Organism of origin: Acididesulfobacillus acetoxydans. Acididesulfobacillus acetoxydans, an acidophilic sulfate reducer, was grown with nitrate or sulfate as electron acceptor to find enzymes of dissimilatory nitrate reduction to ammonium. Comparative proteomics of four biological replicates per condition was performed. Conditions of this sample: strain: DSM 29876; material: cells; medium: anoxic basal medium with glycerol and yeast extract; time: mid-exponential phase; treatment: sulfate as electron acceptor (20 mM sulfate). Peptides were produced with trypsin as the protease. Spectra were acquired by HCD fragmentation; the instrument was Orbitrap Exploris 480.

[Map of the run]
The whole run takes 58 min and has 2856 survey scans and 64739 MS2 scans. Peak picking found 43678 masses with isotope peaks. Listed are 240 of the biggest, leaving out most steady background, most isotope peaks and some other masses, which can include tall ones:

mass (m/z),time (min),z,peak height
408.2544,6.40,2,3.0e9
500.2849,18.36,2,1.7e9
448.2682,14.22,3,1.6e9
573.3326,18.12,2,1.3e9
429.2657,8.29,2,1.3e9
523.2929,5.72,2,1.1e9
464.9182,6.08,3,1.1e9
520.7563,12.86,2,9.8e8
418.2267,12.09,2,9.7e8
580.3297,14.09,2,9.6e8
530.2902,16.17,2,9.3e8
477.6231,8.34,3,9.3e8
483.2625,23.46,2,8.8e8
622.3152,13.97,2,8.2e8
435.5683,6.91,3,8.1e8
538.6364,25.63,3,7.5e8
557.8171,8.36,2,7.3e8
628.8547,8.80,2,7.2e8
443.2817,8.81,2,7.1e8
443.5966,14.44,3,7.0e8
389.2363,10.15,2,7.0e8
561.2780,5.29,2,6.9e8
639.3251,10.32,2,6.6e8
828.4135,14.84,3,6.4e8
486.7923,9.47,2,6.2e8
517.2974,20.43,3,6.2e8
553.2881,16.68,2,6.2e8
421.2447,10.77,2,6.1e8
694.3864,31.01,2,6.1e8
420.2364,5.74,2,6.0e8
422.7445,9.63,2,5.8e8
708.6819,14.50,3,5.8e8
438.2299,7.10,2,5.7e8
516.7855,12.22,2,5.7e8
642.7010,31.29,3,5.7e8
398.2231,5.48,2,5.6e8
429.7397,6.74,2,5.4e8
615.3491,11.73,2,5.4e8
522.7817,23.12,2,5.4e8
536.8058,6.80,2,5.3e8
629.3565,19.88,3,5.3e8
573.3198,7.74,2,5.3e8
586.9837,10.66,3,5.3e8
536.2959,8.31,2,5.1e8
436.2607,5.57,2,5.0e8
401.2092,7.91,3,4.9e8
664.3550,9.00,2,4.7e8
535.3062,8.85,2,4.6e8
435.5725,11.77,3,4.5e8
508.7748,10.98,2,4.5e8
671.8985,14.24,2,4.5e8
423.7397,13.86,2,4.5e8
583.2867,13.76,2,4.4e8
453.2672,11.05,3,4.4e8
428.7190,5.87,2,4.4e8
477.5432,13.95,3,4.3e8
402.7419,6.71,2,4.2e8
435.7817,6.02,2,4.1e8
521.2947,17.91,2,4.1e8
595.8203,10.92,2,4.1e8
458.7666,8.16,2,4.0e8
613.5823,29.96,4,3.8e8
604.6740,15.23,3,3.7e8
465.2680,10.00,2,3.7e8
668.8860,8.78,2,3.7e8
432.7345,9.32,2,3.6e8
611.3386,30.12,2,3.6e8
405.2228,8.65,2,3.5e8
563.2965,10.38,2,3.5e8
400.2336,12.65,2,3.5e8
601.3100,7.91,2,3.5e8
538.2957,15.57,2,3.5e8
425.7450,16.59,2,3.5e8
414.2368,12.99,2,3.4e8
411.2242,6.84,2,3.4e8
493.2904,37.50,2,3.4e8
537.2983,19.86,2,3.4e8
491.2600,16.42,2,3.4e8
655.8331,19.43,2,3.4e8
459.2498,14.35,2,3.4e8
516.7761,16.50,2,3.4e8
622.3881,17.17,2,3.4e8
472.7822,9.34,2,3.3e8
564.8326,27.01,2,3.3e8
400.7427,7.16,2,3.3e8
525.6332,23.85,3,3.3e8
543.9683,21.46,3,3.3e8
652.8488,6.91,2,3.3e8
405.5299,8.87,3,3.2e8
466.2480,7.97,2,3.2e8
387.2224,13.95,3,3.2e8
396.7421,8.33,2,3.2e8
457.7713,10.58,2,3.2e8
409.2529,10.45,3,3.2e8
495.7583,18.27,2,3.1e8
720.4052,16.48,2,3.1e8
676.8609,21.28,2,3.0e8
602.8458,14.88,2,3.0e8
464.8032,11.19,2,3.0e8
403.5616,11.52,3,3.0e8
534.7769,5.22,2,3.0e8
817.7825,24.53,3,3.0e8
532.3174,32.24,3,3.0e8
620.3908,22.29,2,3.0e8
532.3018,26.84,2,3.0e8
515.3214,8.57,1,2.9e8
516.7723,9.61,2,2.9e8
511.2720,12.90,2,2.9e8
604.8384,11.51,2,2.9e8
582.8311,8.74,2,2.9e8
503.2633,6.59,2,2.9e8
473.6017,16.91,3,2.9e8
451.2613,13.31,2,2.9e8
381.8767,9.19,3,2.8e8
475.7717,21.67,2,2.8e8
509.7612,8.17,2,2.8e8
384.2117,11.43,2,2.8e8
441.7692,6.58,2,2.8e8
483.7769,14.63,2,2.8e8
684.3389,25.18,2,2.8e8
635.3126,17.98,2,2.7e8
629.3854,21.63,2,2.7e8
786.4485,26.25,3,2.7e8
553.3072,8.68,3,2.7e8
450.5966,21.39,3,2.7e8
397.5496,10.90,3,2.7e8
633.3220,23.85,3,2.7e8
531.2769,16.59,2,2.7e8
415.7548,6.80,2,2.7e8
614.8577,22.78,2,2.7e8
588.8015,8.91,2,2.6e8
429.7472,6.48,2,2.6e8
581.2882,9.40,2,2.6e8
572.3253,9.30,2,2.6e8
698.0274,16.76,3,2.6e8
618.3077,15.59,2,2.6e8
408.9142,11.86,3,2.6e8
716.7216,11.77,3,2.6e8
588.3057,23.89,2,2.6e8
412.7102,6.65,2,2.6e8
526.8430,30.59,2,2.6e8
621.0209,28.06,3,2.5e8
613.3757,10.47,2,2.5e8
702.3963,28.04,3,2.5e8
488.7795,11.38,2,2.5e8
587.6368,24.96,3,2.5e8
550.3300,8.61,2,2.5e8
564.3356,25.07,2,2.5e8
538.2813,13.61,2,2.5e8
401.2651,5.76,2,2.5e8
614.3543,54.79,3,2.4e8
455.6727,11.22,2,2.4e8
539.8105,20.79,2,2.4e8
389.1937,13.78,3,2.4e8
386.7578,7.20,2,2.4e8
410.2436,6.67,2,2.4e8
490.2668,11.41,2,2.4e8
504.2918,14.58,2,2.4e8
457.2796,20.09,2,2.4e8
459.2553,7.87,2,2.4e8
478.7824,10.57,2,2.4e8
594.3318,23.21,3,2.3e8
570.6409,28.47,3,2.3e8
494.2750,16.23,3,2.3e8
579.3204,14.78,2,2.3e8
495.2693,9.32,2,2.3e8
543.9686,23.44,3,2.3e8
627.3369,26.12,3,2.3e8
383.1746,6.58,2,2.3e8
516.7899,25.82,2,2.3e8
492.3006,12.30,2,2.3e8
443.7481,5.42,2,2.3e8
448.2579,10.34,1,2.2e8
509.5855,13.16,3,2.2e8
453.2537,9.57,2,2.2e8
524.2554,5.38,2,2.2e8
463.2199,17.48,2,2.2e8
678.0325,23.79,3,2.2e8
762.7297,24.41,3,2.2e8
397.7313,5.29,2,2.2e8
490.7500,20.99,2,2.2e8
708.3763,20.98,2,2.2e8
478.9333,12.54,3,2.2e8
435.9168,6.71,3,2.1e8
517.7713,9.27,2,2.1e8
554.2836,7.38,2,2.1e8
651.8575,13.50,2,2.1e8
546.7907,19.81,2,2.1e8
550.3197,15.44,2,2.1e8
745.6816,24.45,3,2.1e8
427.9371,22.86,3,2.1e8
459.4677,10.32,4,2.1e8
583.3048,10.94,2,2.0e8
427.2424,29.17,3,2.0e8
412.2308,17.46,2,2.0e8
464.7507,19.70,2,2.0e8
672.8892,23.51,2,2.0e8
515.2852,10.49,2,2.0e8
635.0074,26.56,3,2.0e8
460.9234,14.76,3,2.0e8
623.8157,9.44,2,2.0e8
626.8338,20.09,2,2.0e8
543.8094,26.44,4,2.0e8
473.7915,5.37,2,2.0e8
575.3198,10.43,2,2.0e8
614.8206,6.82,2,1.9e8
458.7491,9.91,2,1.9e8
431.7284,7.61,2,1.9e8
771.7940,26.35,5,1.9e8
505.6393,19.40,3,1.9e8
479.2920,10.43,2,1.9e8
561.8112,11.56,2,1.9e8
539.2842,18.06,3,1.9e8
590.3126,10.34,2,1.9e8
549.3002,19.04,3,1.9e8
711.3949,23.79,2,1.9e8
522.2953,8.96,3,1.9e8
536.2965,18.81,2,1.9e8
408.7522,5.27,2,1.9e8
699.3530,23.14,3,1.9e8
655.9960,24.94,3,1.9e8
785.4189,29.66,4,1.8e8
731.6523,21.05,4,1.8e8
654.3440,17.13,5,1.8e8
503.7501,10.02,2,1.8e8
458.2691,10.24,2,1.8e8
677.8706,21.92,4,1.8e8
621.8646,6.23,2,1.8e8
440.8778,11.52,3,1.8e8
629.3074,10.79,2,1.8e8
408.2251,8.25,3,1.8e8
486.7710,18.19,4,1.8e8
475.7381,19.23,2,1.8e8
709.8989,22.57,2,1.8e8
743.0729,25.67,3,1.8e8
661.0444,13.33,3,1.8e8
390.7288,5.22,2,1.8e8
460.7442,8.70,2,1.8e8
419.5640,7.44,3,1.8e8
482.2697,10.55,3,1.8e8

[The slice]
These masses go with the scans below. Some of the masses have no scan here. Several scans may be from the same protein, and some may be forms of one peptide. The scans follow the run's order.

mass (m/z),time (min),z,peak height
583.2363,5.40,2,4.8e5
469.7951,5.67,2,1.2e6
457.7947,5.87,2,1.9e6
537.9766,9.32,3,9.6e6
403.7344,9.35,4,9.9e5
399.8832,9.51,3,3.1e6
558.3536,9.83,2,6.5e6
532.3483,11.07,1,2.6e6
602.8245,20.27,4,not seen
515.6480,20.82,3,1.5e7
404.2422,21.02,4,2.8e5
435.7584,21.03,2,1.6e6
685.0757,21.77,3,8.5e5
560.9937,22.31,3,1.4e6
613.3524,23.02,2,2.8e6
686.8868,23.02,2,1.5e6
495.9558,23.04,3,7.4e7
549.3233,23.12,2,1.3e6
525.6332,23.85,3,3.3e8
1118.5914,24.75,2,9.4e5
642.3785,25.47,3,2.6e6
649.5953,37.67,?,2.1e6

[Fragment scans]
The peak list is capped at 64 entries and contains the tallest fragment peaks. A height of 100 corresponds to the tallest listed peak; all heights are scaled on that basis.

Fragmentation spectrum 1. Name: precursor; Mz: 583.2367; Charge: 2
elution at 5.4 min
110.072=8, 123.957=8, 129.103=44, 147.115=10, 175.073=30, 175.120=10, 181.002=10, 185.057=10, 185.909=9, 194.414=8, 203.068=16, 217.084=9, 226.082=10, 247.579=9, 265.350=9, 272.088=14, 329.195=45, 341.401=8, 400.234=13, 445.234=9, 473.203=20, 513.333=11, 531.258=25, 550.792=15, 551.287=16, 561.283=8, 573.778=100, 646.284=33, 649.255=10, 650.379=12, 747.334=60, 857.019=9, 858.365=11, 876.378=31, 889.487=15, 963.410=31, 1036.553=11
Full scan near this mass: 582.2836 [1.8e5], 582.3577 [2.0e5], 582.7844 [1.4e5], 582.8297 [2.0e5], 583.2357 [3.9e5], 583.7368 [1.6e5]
Assignments: 747.334 is y7 | 329.195 is y3 | 646.284 is y6 | 876.378 is y8 | 963.410 is y9 | 175.073 is a2 | 531.258 is y5 | 473.203 is y9-H2O^2 | 203.068 is b2 | 272.088 is b3-H2O | 858.365 is y8-H2O | 175.120 is y1 | 185.057 is b2-H2O | 217.084 is int. SE
Potential peptides:
* DSSETDSDGPR (99%)

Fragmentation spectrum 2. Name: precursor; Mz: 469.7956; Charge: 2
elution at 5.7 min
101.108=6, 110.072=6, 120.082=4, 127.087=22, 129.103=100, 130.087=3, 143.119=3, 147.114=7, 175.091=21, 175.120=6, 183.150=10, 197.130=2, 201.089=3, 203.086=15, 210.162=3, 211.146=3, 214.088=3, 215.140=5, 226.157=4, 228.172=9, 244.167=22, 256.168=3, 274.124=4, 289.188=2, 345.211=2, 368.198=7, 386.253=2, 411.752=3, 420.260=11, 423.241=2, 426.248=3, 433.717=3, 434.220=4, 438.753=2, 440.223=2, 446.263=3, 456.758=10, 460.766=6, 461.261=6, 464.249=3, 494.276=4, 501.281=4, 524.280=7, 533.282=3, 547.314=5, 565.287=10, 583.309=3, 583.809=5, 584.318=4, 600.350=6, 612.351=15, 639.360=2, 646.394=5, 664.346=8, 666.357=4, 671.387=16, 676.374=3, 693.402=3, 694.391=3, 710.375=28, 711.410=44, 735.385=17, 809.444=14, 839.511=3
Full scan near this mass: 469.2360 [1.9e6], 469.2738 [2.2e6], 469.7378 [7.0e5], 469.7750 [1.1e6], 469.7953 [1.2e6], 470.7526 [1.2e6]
Assignments: 129.103 is y1-H2O | 711.410 is y7 | 612.351 is y6 | 420.260 is y8^2 | 228.172 is b2 | 147.114 is y1 | 110.072 is immonium H | 101.108 is immonium K | 426.248 is y4 | 130.087 is y1-NH3 | 694.391 is y7-NH3 | 211.146 is b2-NH3 | 693.402 is y7-H2O | 210.162 is b2-H2O | 411.752 is y8-NH3^2 | 839.511 is y8 | 289.188 is y3
Potential peptides:
* VKVSVHAAK (99%)

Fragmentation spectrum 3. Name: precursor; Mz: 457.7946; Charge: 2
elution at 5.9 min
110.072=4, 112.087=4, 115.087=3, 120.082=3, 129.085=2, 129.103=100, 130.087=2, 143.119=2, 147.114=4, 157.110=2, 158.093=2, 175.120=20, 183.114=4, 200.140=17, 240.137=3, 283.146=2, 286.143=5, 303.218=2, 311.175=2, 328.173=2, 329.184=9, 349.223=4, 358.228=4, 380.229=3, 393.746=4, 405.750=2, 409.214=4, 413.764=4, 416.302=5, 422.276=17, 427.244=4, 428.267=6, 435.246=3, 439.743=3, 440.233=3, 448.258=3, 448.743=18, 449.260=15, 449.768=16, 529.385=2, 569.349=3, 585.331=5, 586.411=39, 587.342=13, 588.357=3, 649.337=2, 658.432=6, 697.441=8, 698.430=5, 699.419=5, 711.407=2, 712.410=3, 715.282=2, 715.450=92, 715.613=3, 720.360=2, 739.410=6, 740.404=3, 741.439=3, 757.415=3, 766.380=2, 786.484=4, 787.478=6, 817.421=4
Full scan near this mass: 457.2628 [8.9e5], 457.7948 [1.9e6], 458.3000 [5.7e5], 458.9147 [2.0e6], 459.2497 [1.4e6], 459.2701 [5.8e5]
Assignments: 129.103 is y1-H2O | 715.450 is y6 | 586.411 is y5 | 422.276 is y7^2 | 200.140 is b2 | 329.184 is b3 | 697.441 is y6-H2O | 698.430 is y6-NH3 | 416.302 is y3 | 183.114 is b2-NH3 | 413.764 is y7-NH3^2 | 112.087 is immonium R-NH3 | 349.223 is y6-H2O^2 | 358.228 is y6^2 | 147.114 is y1 | 311.175 is b3-H2O | 303.218 is y2 | 130.087 is y1-NH3 | 529.385 is y4
Potential peptides:
* AKEGLLRK (99%)

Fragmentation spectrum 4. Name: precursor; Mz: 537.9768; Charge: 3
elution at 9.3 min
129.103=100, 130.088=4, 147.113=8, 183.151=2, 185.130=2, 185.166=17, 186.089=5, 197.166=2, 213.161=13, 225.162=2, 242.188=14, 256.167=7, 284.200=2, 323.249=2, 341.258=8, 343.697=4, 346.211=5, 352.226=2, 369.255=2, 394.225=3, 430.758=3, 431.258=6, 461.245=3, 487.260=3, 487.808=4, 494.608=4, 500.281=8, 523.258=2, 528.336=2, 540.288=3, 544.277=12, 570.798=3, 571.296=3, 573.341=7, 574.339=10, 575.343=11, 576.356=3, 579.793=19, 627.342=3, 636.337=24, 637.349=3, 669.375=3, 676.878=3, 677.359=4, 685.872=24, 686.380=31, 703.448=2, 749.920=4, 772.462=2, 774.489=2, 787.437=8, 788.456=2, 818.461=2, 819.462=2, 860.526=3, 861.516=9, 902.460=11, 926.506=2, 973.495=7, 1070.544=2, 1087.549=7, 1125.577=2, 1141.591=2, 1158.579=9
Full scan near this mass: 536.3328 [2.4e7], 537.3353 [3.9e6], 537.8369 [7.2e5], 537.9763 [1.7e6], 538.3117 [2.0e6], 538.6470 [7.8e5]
Assignments: 129.103 is y1-H2O | 686.380 is y6 | 685.872 is y13^2 | 636.337 is y12^2 | 579.793 is y11^2 | 185.166 is int. VL-CO | 242.188 is b2 | 213.161 is int. VL | 544.277 is y10^2 | 902.460 is y8 | 1158.579 is y11 | 341.258 is b3 | 500.281 is y14^3 | 147.113 is y1 | 787.437 is y7 | 973.495 is y9 | 1087.549 is y10 | 346.211 is y3 | 186.089 is int. AN | 130.088 is y1-NH3 | 749.920 is y14^2 | 343.697 is y6^2 | 677.359 is y13-NH3^2 | 487.260 is y9^2 | 669.375 is b13^2 | 571.296 is y11-H2O^2 13C | 394.225 is y7^2 | 461.245 is y4 | 570.798 is y11-H2O^2 | 185.130 is int. LA | 284.200 is int. VLA | 323.249 is b3-H2O | 225.162 is b2-NH3
Potential peptides:
* LKVLANADTPKDAQK (99%)

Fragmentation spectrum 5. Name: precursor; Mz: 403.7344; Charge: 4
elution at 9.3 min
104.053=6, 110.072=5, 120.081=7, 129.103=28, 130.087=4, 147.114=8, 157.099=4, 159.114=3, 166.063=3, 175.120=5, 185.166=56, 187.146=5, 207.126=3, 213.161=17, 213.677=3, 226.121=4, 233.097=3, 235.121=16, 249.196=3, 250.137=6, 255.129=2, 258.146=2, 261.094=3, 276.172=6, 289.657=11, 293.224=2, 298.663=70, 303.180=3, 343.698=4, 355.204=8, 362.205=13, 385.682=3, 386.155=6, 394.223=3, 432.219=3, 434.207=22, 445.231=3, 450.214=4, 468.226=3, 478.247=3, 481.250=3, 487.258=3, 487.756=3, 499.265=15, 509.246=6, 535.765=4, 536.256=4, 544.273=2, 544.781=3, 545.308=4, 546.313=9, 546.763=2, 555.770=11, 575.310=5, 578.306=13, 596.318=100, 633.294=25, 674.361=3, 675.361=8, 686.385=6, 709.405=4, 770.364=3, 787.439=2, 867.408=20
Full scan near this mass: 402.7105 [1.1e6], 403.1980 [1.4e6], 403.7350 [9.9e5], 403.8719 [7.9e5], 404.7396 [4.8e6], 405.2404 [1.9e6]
The same neutral mass as scan 4, at another charge and at about the same time. Recurring here: that scan's y1, y6, y6^2, y7, y7^2, y9^2 and y10^2.
Assignments: 129.103 is y1-H2O | 147.114 is y1 | 686.385 is y6 | 130.087 is y1-NH3 | 535.765 is y10-NH3^2 | 343.698 is y6^2 | 394.223 is y7^2 | 487.756 is y9^2 13C | 487.258 is y9^2 | 478.247 is y9-H2O^2 | 787.439 is y7 | 544.273 is y10^2 | 258.146 is y2-NH3
Potential peptides:
* LKVLANADTPKDAQK (85%)

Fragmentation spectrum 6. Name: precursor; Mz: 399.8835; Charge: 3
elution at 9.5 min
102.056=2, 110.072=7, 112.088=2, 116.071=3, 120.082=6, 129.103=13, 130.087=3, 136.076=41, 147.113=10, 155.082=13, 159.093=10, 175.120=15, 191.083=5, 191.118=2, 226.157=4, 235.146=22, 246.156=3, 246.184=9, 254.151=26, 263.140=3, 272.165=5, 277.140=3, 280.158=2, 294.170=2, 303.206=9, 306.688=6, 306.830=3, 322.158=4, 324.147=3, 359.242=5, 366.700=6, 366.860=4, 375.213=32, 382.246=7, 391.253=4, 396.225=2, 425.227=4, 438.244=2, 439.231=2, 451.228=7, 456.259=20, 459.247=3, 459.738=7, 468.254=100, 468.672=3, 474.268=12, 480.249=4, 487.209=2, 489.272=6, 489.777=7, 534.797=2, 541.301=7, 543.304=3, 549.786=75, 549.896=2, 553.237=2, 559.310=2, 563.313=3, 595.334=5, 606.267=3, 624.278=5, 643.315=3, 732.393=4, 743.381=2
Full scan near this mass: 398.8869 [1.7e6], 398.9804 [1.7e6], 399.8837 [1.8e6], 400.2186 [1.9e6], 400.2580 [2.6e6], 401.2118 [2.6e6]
Assignments: 468.254 is y7^2 | 549.786 is y8^2 | 136.076 is immonium Y | 375.213 is y6^2 | 235.146 is a2 | 456.259 is y4 | 175.120 is y1 | 159.093 is immonium W | 110.072 is immonium H | 459.738 is b7-H2O^2 | 366.700 is y6-NH3^2 | 306.688 is y5^2 | 595.334 is y5-NH3 | 366.860 is y8^3 | 732.393 is y6-NH3 | 480.249 is int. WHR | 263.140 is b2 | 643.315 is int. YWHR | 324.147 is int. WH | 459.247 is y7-H2O^2 | 439.231 is y4-NH3 | 294.170 is int. HR | 438.244 is y4-H2O | 487.209 is int. YWH | 112.088 is immonium R-NH3
Potential peptides:
* VYWHRPPSR (99%)
Likely interfering peptide: AGHTEGAVDLAR (3+), giving 246.156 is y2 | 359.242 is y3 | 474.268 is y4 | 553.237 is b6 | 624.278 is b7

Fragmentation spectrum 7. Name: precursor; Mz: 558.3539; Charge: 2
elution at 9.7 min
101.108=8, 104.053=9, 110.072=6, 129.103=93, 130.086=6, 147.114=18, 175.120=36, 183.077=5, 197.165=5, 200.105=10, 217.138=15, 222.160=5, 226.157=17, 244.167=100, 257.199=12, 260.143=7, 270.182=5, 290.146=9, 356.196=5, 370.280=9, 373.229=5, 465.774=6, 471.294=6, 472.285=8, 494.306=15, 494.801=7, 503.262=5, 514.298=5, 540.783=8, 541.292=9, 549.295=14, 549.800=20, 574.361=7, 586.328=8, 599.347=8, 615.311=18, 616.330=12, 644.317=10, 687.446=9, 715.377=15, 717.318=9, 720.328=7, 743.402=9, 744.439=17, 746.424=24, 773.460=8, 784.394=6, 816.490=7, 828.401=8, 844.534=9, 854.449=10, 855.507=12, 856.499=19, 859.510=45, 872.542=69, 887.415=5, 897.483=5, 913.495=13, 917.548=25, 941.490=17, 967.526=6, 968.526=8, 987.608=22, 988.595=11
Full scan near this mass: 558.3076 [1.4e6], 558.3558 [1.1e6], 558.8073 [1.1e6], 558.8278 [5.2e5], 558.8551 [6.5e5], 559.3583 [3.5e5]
Assignments: 244.167 is y2 | 129.103 is y1-H2O | 872.542 is b8 | 859.510 is y8 | 746.424 is y7 | 987.608 is y9 | 147.114 is y1 | 226.157 is y2-H2O | 494.306 is y9^2 | 855.507 is b8-NH3 | 257.199 is b2 | 370.280 is b3 | 101.108 is a1 | 471.294 is y5 | 130.086 is y1-NH3 | 356.196 is int. QAGV
Potential peptides:
* KKLFQAGVPK (99%)

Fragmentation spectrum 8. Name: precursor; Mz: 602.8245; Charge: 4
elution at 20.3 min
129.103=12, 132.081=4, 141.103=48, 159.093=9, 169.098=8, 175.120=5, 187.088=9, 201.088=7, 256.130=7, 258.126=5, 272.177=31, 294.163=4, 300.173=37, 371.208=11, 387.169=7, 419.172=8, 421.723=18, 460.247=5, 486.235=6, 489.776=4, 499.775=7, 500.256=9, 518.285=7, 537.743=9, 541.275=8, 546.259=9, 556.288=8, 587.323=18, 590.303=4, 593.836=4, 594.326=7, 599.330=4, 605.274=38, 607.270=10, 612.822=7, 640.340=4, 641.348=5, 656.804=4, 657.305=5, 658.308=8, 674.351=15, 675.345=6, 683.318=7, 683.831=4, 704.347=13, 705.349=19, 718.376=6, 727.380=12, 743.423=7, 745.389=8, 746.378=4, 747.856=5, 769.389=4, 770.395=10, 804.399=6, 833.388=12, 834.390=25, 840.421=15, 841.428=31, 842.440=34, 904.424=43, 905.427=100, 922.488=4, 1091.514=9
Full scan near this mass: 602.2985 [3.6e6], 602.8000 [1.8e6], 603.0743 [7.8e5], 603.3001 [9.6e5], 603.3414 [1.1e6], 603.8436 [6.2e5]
Assignments: 842.440 is y10 | 587.323 is y7 | 421.723 is y10^2 | 674.351 is y8 | 727.380 is b14^2 | 129.103 is y1-H2O | 745.389 is y9 | 419.172 is b3 | 556.288 is b10^2 | 658.308 is b6 | 612.822 is b11^2 | 201.088 is b3-H2O^2 | 718.376 is b14-H2O^2 | 640.340 is b19^3 | 294.163 is y7^2
Potential peptides:
* RM(+15.99)DPAAKPDLLATGLPASPGAASGK (90%)
Likely interfering peptide: IWAEVPM(+15.99)GER (2+), giving 175.120 is y1 | 300.173 is b2 | 371.208 is b3 | 500.256 is b4 | 605.274 is y5 | 704.347 is y6 | 833.388 is y7 | 904.424 is y8

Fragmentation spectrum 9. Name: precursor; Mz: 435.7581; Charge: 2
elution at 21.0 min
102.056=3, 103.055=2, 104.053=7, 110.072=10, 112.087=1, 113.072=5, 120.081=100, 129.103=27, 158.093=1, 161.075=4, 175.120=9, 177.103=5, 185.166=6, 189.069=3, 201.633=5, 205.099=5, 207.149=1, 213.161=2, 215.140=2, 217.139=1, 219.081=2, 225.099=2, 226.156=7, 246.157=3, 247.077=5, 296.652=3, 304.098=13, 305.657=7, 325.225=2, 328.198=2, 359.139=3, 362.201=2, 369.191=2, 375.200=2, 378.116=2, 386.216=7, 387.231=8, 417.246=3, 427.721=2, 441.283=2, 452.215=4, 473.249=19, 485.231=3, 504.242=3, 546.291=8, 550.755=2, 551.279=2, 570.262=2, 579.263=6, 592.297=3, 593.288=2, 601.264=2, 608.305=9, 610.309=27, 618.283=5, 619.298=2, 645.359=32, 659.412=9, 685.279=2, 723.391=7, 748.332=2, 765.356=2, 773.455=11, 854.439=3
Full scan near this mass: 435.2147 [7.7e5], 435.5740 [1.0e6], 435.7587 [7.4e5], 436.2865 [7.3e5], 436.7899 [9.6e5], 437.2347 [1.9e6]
Assignments: 645.359 is y5 | 773.455 is y6 | 175.120 is y1 | 387.231 is y6^2 | 546.291 is y4 | 226.156 is b2 | 417.246 is y3 | 102.056 is immonium E | 325.225 is b3 | 112.087 is immonium R-NH3 | 158.093 is y1-NH3
Potential peptides:
* PKVEIER (95%)

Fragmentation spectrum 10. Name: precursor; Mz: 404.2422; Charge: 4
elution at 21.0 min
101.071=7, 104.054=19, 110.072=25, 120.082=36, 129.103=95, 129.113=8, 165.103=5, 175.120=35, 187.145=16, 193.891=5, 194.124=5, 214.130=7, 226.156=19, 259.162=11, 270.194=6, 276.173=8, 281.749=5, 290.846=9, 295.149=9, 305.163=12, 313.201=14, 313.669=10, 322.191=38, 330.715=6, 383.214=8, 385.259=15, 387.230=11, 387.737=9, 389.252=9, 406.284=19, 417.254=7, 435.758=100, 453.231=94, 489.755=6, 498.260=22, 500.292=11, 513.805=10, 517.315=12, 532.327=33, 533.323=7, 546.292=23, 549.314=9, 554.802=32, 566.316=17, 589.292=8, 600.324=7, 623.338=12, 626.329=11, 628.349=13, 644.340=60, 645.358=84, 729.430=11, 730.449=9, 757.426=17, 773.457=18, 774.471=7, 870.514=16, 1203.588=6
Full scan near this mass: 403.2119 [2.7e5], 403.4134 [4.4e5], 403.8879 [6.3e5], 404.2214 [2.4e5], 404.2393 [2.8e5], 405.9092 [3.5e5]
Compared with scan 9, the neutral mass is about 743.44 Da heavier. Recurring here: that scan's y1, y3, y4, y5, y6 and y6^2.
Assignments: 435.758 is y7^2 | 645.358 is y5 | 120.082 is immonium F | 175.120 is y1 | 546.292 is y4 | 773.457 is y6 | 870.514 is y7 | 628.349 is b6-NH3 | 517.315 is b4 | 387.230 is y6^2 | 259.162 is b4^2 | 500.292 is b4-NH3 | 513.805 is y9^2 | 290.846 is y7^3 | 549.314 is y10^2 | 389.252 is b3 | 129.113 is immonium R | 101.071 is immonium Q | 417.254 is y3
Potential peptides:
* KLFQAGVPKVEIER (99%)
Likely interfering peptide: TLRDTGLMFR (3+), giving 322.191 is y2 | 453.231 is y3 | 566.316 is y4 | 623.338 is y5 | 644.340 is b6 | 757.426 is b7

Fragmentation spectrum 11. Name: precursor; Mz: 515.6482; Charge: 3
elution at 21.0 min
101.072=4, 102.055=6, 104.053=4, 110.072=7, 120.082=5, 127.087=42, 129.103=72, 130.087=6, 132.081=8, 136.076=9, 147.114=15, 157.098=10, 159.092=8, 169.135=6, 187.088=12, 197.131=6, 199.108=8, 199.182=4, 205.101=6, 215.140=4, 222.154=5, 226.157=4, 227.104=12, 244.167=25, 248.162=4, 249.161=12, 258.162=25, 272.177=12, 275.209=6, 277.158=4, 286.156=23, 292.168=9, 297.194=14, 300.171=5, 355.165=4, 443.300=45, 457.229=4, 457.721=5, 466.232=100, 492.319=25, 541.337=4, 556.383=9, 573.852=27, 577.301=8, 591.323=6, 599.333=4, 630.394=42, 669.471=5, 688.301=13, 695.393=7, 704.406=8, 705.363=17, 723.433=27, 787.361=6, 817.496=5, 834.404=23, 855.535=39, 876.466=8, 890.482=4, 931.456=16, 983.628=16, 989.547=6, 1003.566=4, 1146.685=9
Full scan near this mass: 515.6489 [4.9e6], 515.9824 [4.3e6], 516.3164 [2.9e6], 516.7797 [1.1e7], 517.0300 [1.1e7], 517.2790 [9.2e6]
Assignments: 129.103 is y1-H2O | 443.300 is y4 | 630.394 is y11^2 | 855.535 is y8 | 723.433 is y12^2 | 573.852 is y10^2 | 492.319 is y9^2 | 258.162 is a2 | 286.156 is b2 | 983.628 is y9 | 147.114 is y1 | 297.194 is int. PAK | 1146.685 is y10 | 136.076 is immonium Y | 556.383 is y5 | 159.092 is immonium W | 876.466 is b7 | 130.087 is y1-NH3 | 989.547 is b8 | 275.209 is y2 | 102.055 is immonium E | 222.154 is y4^2 | 669.471 is y6
Potential peptides:
* VWIYKGEILPAKK (99%)

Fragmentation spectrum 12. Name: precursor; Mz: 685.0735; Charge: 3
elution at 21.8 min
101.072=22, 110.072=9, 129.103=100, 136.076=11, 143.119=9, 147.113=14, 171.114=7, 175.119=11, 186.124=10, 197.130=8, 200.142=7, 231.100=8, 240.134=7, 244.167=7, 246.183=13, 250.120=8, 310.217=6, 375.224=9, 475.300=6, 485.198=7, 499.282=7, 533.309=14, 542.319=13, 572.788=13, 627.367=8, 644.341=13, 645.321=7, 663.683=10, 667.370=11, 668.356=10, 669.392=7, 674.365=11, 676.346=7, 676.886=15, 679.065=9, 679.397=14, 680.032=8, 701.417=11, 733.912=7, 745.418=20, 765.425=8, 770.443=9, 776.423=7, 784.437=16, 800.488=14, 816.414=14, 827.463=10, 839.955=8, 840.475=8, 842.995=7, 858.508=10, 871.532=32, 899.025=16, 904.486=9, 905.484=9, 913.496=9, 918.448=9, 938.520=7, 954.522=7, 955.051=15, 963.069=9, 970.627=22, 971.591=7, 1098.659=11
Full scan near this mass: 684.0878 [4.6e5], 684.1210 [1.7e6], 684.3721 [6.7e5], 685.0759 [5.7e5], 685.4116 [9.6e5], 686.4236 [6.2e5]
Assignments: 129.103 is y1-H2O | 871.532 is y8 | 101.072 is immonium Q | 899.025 is y17^2 | 676.886 is b13^2 | 147.113 is y1 | 800.488 is y7 | 679.397 is precursor-NH3^3 | 533.309 is b10-H2O^2 | 246.183 is y2 | 542.319 is b10^2 | 1098.659 is y10 | 701.417 is y6 | 827.463 is b8 | 770.443 is b7 | 375.224 is y3 | 963.069 is y18^2 | 679.065 is precursor-H2O^3 | 627.367 is b12^2 | 240.134 is b2-NH3 | 669.392 is b6 | 733.912 is b14^2 | 499.282 is b4 | 938.520 is b9-NH3
Potential peptides:
* KQLEGLTGKQVAVNIVEVK (99%)

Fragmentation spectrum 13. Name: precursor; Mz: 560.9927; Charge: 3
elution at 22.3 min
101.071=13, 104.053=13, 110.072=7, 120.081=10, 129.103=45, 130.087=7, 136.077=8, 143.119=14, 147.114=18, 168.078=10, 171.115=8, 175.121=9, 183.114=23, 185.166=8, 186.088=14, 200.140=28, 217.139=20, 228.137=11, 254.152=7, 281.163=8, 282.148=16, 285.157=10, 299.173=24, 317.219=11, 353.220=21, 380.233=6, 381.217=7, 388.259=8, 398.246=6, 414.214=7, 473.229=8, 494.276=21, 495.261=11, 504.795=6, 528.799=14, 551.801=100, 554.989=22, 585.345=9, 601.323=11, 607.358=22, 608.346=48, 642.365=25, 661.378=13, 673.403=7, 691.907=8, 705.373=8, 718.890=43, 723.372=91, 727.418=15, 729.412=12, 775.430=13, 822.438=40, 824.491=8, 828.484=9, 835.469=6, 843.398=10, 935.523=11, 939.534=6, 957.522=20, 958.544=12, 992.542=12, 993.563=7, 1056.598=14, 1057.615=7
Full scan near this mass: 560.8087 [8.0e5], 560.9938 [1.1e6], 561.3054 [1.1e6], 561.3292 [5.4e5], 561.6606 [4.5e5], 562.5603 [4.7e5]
Assignments: 608.346 is b6-NH3 | 718.890 is y13-NH3^2 | 200.140 is a2 | 642.365 is y11^2 | 299.173 is b3 | 607.358 is b6-H2O | 554.989 is precursor-H2O^3 | 494.276 is b5-H2O | 957.522 is y8 | 282.148 is b3-NH3 | 727.418 is y13^2 | 143.119 is int. VA-CO | 1056.598 is y9 | 528.799 is y9^2 | 101.071 is a1 | 729.412 is y6 | 935.523 is b9-NH3 | 495.261 is b5-NH3 | 228.137 is b2 | 601.323 is y5 | 285.157 is int. AVN | 585.345 is y10^2 | 828.484 is y7 | 473.229 is y4 | 171.115 is int. VA | 691.907 is y12^2 | 281.163 is b3-H2O | 381.217 is b4-NH3 | 380.233 is b4-H2O | 398.246 is b4 | 835.469 is b8-H2O
Potential peptides:
* QVAVNIVEVKKPELD (99%)

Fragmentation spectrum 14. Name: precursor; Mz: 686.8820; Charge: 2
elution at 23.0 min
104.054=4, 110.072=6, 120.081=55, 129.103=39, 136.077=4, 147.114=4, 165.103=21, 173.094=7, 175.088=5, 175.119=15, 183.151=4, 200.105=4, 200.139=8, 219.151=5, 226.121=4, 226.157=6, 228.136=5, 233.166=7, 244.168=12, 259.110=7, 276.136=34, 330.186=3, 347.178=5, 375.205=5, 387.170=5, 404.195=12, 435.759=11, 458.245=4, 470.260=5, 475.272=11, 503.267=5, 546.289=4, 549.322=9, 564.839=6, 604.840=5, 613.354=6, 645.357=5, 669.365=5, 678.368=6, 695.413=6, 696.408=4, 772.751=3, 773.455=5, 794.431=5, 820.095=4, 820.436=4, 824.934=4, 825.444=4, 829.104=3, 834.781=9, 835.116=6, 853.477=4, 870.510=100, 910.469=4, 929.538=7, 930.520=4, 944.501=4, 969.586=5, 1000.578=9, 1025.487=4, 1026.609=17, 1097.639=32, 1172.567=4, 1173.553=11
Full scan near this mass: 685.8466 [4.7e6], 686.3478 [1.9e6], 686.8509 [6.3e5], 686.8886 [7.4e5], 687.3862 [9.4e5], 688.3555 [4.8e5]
Compared with scan 10, this peptide measures about 241.19 Da lighter. The peaks in common include that scan's y1, y4, y5, y6, y7, y7^2 and y10^2.
Assignments: 870.510 is y7 | 120.081 is immonium F | 276.136 is b2 | 1097.639 is y10 | 1026.609 is y9 | 175.119 is y1 | 404.195 is b4 | 435.759 is y7^2 | 475.272 is a5 | 549.322 is y10^2 | 259.110 is b2-NH3 | 226.157 is int. PK | 678.368 is precursor-NH3^2 | 613.354 is y11^2 | 969.586 is y8 | 645.357 is y5 | 347.178 is b3 | 503.267 is b5 | 387.170 is b4-NH3 | 228.136 is int. AGV | 773.455 is y6 | 604.840 is y11-NH3^2 | 470.260 is b9-NH3^2 | 853.477 is y7-NH3 | 546.289 is y4 | 200.105 is int. QA
Potential peptides:
* FQAGVPKVEIER (90%)

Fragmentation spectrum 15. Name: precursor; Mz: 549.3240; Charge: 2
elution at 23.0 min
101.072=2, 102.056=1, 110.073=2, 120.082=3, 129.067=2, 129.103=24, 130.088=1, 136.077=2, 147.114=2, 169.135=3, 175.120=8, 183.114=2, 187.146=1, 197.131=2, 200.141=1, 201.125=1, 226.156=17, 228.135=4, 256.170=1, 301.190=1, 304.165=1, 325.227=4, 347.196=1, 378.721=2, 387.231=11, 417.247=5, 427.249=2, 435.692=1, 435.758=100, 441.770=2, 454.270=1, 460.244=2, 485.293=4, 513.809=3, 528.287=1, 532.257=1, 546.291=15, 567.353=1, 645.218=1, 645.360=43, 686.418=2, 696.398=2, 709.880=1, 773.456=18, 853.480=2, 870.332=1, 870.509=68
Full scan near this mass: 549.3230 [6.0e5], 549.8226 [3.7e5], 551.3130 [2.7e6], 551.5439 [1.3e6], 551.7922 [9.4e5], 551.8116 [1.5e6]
Compared with scan 9, this peptide measures about 227.13 Da heavier. Shared peaks include that scan's y1, y3, y4, y5, y6 and y6^2.
Assignments: 435.758 is y7^2 | 870.509 is y7 | 645.360 is y5 | 773.456 is y6 | 226.156 is int. PK | 546.291 is y4 | 387.231 is y6^2 | 175.120 is y1 | 417.247 is y3 | 485.293 is y8^2 | 325.227 is int. VPK | 228.135 is b3 | 513.809 is y9^2 | 169.135 is int. VP-CO | 853.480 is y7-NH3 | 101.072 is a2 | 129.067 is b2 | 197.131 is int. VP | 696.398 is int. PKVEIE | 427.249 is y7-NH3^2 | 378.721 is y6-NH3^2 | 454.270 is int. PKVE | 102.056 is immonium E | 200.141 is a3 | 567.353 is int. PKVEI | 304.165 is y2
Potential peptides:
* AGVPKVEIER (99%)

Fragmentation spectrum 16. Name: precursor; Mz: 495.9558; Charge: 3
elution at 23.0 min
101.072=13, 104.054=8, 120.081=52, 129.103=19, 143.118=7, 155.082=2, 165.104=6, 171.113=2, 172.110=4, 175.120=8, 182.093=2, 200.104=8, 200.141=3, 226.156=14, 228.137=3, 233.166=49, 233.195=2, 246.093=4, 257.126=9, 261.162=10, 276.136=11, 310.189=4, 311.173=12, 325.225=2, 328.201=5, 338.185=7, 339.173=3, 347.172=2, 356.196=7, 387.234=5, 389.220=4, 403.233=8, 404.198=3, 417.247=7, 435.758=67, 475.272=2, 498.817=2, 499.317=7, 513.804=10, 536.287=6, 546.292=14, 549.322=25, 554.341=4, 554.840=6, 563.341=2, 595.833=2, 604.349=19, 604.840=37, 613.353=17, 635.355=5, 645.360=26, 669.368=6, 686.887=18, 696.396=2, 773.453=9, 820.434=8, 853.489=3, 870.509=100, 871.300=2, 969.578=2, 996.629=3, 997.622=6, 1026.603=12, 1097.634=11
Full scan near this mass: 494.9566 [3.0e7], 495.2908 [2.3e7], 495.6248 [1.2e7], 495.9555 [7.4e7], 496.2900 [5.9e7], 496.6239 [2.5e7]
Relative to scan 14, this peptide measures about 113.10 Da heavier. The two peak together, so the shorter may have broken off the longer in the ion source. Shared peaks include that scan's y6, y7, y7^2, y8, y9, y10, y10^2 and y11^2.
Assignments: 870.509 is y7 | 435.758 is y7^2 | 120.081 is immonium F | 233.166 is a2 | 604.840 is y11-NH3^2 | 645.360 is y5 | 549.322 is y10^2 | 604.349 is y11-H2O^2 | 686.887 is y12^2 | 613.353 is y11^2 | 226.156 is int. PK | 546.292 is y4 | 101.072 is immonium Q | 1026.603 is y9 | 1097.634 is y10 | 276.136 is int. FQ | 261.162 is b2 | 513.804 is y9^2 | 257.126 is int. QAG | 773.453 is y6 | 200.104 is int. QA | 175.120 is y1 | 417.247 is y3 | 387.234 is y6^2 | 389.220 is b3 | 172.110 is int. QA-CO | 404.198 is int. FQAG | 853.489 is y7-NH3 | 325.225 is int. VPK | 696.396 is int. PKVEIE | 969.578 is y8 | 347.172 is int. FQA
Potential peptides:
* LFQAGVPKVEIER (99%)
Likely interfering peptide: GIGQVVFDR (2+), giving 171.113 is b2 | 228.137 is b3 | 356.196 is b4 | 536.287 is y4 | 635.355 is y5 | 820.434 is y7

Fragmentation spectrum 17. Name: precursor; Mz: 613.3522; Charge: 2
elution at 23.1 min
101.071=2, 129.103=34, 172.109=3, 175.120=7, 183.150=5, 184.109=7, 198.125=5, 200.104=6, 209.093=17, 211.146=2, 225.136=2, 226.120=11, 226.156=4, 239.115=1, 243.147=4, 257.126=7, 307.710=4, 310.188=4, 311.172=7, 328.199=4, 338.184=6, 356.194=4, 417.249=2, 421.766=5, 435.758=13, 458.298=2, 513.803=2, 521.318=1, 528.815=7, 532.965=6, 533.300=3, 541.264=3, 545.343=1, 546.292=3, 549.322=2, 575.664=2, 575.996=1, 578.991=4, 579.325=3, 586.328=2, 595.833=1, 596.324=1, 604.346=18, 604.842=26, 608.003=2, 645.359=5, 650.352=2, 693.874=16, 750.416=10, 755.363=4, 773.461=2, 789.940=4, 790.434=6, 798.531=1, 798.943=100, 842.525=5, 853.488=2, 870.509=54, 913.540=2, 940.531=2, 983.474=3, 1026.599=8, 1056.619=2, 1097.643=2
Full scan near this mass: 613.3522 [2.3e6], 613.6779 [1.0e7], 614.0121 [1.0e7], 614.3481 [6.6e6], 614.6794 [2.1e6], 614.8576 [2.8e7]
Compared with scan 15, this peptide measures about 128.06 Da heavier. The peaks in common include scan 15's y1, y3, y4, y5, y6, y7, y7^2 and y9^2. Moved by the same mass, divided by the ion's charge: scan 15's b2 to 257.126 (b3 here), b3 to 356.194 (b4 here), y8^2 to 549.322 (y10^2 here).
Assignments: 870.509 is y7 | 604.842 is precursor-NH3^2 | 604.346 is precursor-H2O^2 | 435.758 is y7^2 | 1026.599 is y9 | 175.120 is y1 | 257.126 is b3 | 200.104 is b2 | 338.184 is b4-H2O | 645.359 is y5 | 328.199 is a4 | 356.194 is b4 | 546.292 is y4 | 172.109 is a2 | 549.322 is y10^2 | 773.461 is y6 | 101.071 is a1 | 853.488 is y7-NH3 | 513.803 is y9^2 | 417.249 is y3 | 1097.643 is y10 | 239.115 is b3-H2O
Potential peptides:
* QAGVPKVEIER (99%)

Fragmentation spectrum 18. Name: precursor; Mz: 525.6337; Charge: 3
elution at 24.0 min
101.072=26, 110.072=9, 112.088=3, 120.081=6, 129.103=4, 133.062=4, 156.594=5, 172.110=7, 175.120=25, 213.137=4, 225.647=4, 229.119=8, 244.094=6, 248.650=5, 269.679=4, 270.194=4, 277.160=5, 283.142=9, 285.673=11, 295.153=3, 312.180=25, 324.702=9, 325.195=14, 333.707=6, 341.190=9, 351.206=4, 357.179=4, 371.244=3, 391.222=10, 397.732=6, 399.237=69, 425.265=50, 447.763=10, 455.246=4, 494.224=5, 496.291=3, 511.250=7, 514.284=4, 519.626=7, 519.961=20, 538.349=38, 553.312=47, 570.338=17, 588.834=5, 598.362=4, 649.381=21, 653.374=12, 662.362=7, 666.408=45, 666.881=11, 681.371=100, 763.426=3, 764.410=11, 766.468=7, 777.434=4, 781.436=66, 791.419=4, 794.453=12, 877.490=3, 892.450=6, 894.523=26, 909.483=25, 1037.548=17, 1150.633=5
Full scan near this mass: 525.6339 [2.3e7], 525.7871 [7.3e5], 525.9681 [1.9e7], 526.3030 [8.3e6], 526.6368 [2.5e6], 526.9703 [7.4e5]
Assignments: 681.371 is b6 | 399.237 is b3 | 781.436 is y6 | 425.265 is y3 | 553.312 is b5 | 666.408 is y5 | 538.349 is y4 | 101.072 is immonium Q | 894.523 is y7 | 909.483 is b8 | 175.120 is y1 | 312.180 is y2 | 649.381 is y5-NH3 | 519.961 is precursor-NH3^3 | 1037.548 is b9 | 325.195 is y5-NH3^2 | 794.453 is b7 | 653.374 is a6 | 764.410 is y6-NH3 | 447.763 is y7^2 | 391.222 is y6^2 | 110.072 is immonium H | 341.190 is b6^2 | 283.142 is int. PGQ | 229.119 is int. LD | 519.626 is precursor-H2O^3 | 333.707 is y5^2 | 892.450 is b8-NH3 | 244.094 is int. DQ | 397.732 is b7^2 | 277.160 is b5^2 | 156.594 is y2^2 | 1150.633 is b10 | 588.834 is y10^2 | 248.650 is b4^2 | 213.137 is y3^2 | 357.179 is int. QLD | 269.679 is y4^2 | 270.194 is b2 | 455.246 is b8^2 | 777.434 is b7-NH3 | 877.490 is y7-NH3 | 763.426 is y6-H2O | 371.244 is a3 | 295.153 is y2-NH3 | 496.291 is b4 | 112.088 is immonium R-NH3
Potential peptides:
* RIEPGQLDQLLHR (99%)

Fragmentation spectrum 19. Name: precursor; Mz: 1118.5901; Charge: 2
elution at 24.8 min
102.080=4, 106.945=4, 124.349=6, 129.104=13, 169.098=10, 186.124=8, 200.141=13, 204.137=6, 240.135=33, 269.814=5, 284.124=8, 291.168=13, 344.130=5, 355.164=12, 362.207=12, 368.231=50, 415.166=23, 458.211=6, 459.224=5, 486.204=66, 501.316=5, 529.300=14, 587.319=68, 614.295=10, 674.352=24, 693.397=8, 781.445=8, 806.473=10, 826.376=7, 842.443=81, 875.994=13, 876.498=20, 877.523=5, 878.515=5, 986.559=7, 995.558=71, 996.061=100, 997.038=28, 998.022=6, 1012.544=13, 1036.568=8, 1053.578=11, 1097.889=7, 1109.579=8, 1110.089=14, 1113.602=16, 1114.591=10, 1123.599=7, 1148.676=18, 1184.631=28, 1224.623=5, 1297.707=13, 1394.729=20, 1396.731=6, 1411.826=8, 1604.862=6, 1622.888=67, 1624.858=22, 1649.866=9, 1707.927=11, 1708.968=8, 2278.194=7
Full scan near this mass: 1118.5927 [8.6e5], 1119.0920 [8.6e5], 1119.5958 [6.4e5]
Compared with scan 8, this peptide measures about 172.10 Da lighter. The peaks in common include that scan's y7, y8 and y10. Shifted by that mass: scan 8's b6 to 486.204 (b5 here).
Assignments: 996.061 is y22^2 13C | 842.443 is y10 | 995.558 is y22^2 | 587.319 is y7 | 1622.888 is y18 | 486.204 is b5 | 368.231 is int. PAAK | 240.135 is int. PAA | 1184.631 is y14 | 674.352 is y8 | 415.166 is b4 | 876.498 is y19^2 13C | 1394.729 is b14 | 1113.602 is y13 | 1110.089 is precursor-NH3^2 | 129.104 is y1-H2O | 200.141 is int. AK | 875.994 is y19^2 | 291.168 is y3 | 1012.544 is y12 | 1297.707 is y15 | 355.164 is int. DPAA | 362.207 is y4 | 169.098 is int. PA | 614.295 is b6 | 1649.866 is b17 | 186.124 is y2-H2O | 284.124 is int. DPA | 1109.579 is precursor-H2O^2 | 826.376 is b8 | 986.559 is y22-H2O^2 | 1123.599 is b11 | 458.211 is a5 | 1604.862 is y18-H2O | 204.137 is y2 | 1224.623 is b12 | 344.130 is b3
Potential peptides:
* MDPAAKPDLLATGLPASPGAASGK (99%)

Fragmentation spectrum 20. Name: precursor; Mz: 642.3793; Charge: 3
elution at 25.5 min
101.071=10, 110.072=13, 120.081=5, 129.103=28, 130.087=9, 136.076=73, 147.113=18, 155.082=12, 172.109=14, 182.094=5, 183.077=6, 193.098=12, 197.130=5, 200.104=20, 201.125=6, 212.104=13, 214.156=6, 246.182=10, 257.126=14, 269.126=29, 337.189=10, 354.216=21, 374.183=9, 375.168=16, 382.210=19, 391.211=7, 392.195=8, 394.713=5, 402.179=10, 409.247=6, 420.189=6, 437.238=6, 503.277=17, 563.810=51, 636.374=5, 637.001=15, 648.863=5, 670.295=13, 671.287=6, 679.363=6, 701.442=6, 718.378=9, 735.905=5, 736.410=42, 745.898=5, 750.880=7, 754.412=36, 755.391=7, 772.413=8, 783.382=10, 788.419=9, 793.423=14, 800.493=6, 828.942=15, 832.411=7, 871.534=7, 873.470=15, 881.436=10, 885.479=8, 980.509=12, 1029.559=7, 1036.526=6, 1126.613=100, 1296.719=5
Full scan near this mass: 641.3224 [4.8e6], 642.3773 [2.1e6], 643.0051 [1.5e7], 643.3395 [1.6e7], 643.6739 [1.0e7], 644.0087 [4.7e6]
Relative to scan 12, the neutral mass is about 128.08 Da lighter. Shared peaks include that scan's y1, y2, y7 and y8.
Assignments: 129.103 is y1-H2O | 147.113 is y1 | 101.071 is a1 | 246.182 is y2 | 130.087 is y1-NH3 | 871.534 is y8 | 214.156 is a2 | 800.493 is y7 | 636.374 is precursor-H2O^3
Potential peptides:
* QLEGLTGKQVAVNIVEVK (60%)
Likely interfering peptide: QAGYPNGLPGVHPMVYVK (3+), giving 200.104 is b2 | 257.126 is b3 | 409.247 is y3 | 420.189 is b4 | 736.410 is y6 | 873.470 is y7 | 1029.559 is y9 | 1126.613 is y10 | 1296.719 is y12

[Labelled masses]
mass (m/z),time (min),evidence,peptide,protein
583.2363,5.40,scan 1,DSSETDSDGPR,asparaginase (A0A8S0XBE9)
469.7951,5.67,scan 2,VKVSVHAAK,rpsC
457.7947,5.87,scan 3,AKEGLLRK,"Pyruvate, phosphate dikinase (A0A8S0X7P4)"
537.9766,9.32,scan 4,LKVLANADTPKDAQK,"Pyruvate, phosphate dikinase (A0A8S0X7P4)"
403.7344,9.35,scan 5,LKVLANADTPKDAQK,"Pyruvate, phosphate dikinase (A0A8S0X7P4)"
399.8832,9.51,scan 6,VYWHRPPSR,asparaginase (A0A8S0XBE9)
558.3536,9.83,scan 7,KKLFQAGVPK,rpsC
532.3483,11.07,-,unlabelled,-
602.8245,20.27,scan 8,RM(+15.99)DPAAKPDLLATGLPASPGAASGK,"Pyruvate, phosphate dikinase (A0A8S0X7P4)"
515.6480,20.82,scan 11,VWIYKGEILPAKK,rpsC
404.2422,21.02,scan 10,KLFQAGVPKVEIER,rpsC
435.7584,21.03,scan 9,PKVEIER,rpsC
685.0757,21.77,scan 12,KQLEGLTGKQVAVNIVEVK,rpsC
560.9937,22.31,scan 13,QVAVNIVEVKKPELD,rpsC
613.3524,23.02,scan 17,QAGVPKVEIER,rpsC
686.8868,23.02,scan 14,FQAGVPKVEIER,rpsC
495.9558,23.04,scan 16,LFQAGVPKVEIER,rpsC
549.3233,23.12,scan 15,AGVPKVEIER,rpsC
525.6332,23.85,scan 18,RIEPGQLDQLLHR,"Pyruvate, phosphate dikinase (A0A8S0X7P4)"
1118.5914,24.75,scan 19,MDPAAKPDLLATGLPASPGAASGK,"Pyruvate, phosphate dikinase (A0A8S0X7P4)"
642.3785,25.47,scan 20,QLEGLTGKQVAVNIVEVK (uncertain),"rpsC, if the peptide is right"
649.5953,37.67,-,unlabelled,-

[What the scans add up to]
- Scans 1 and 6: 2 peptides of asparaginase (DEACI_1809, A0A8S0XBE9). These scans cover residues 115-125 and 185-193 of its 324 residues.
- Scans 2, 7, 9, 10, 11, 12, 13, 14, 15, 16 and 17: 11 peptides of Small ribosomal subunit protein uS3 (rpsC, A0A8S0XVA3). These scans cover residues 44-58, 63-71, 88-111 and 199-211 of its 219 residues. Scan 20 may belong here too.
- Scans 3, 4, 5, 8, 18 and 19: 5 peptides of Pyruvate, phosphate dikinase (DEACI_1288, A0A8S0X7P4). These scans cover residues 365-402, 530-544 and 648-655 of its 880 residues.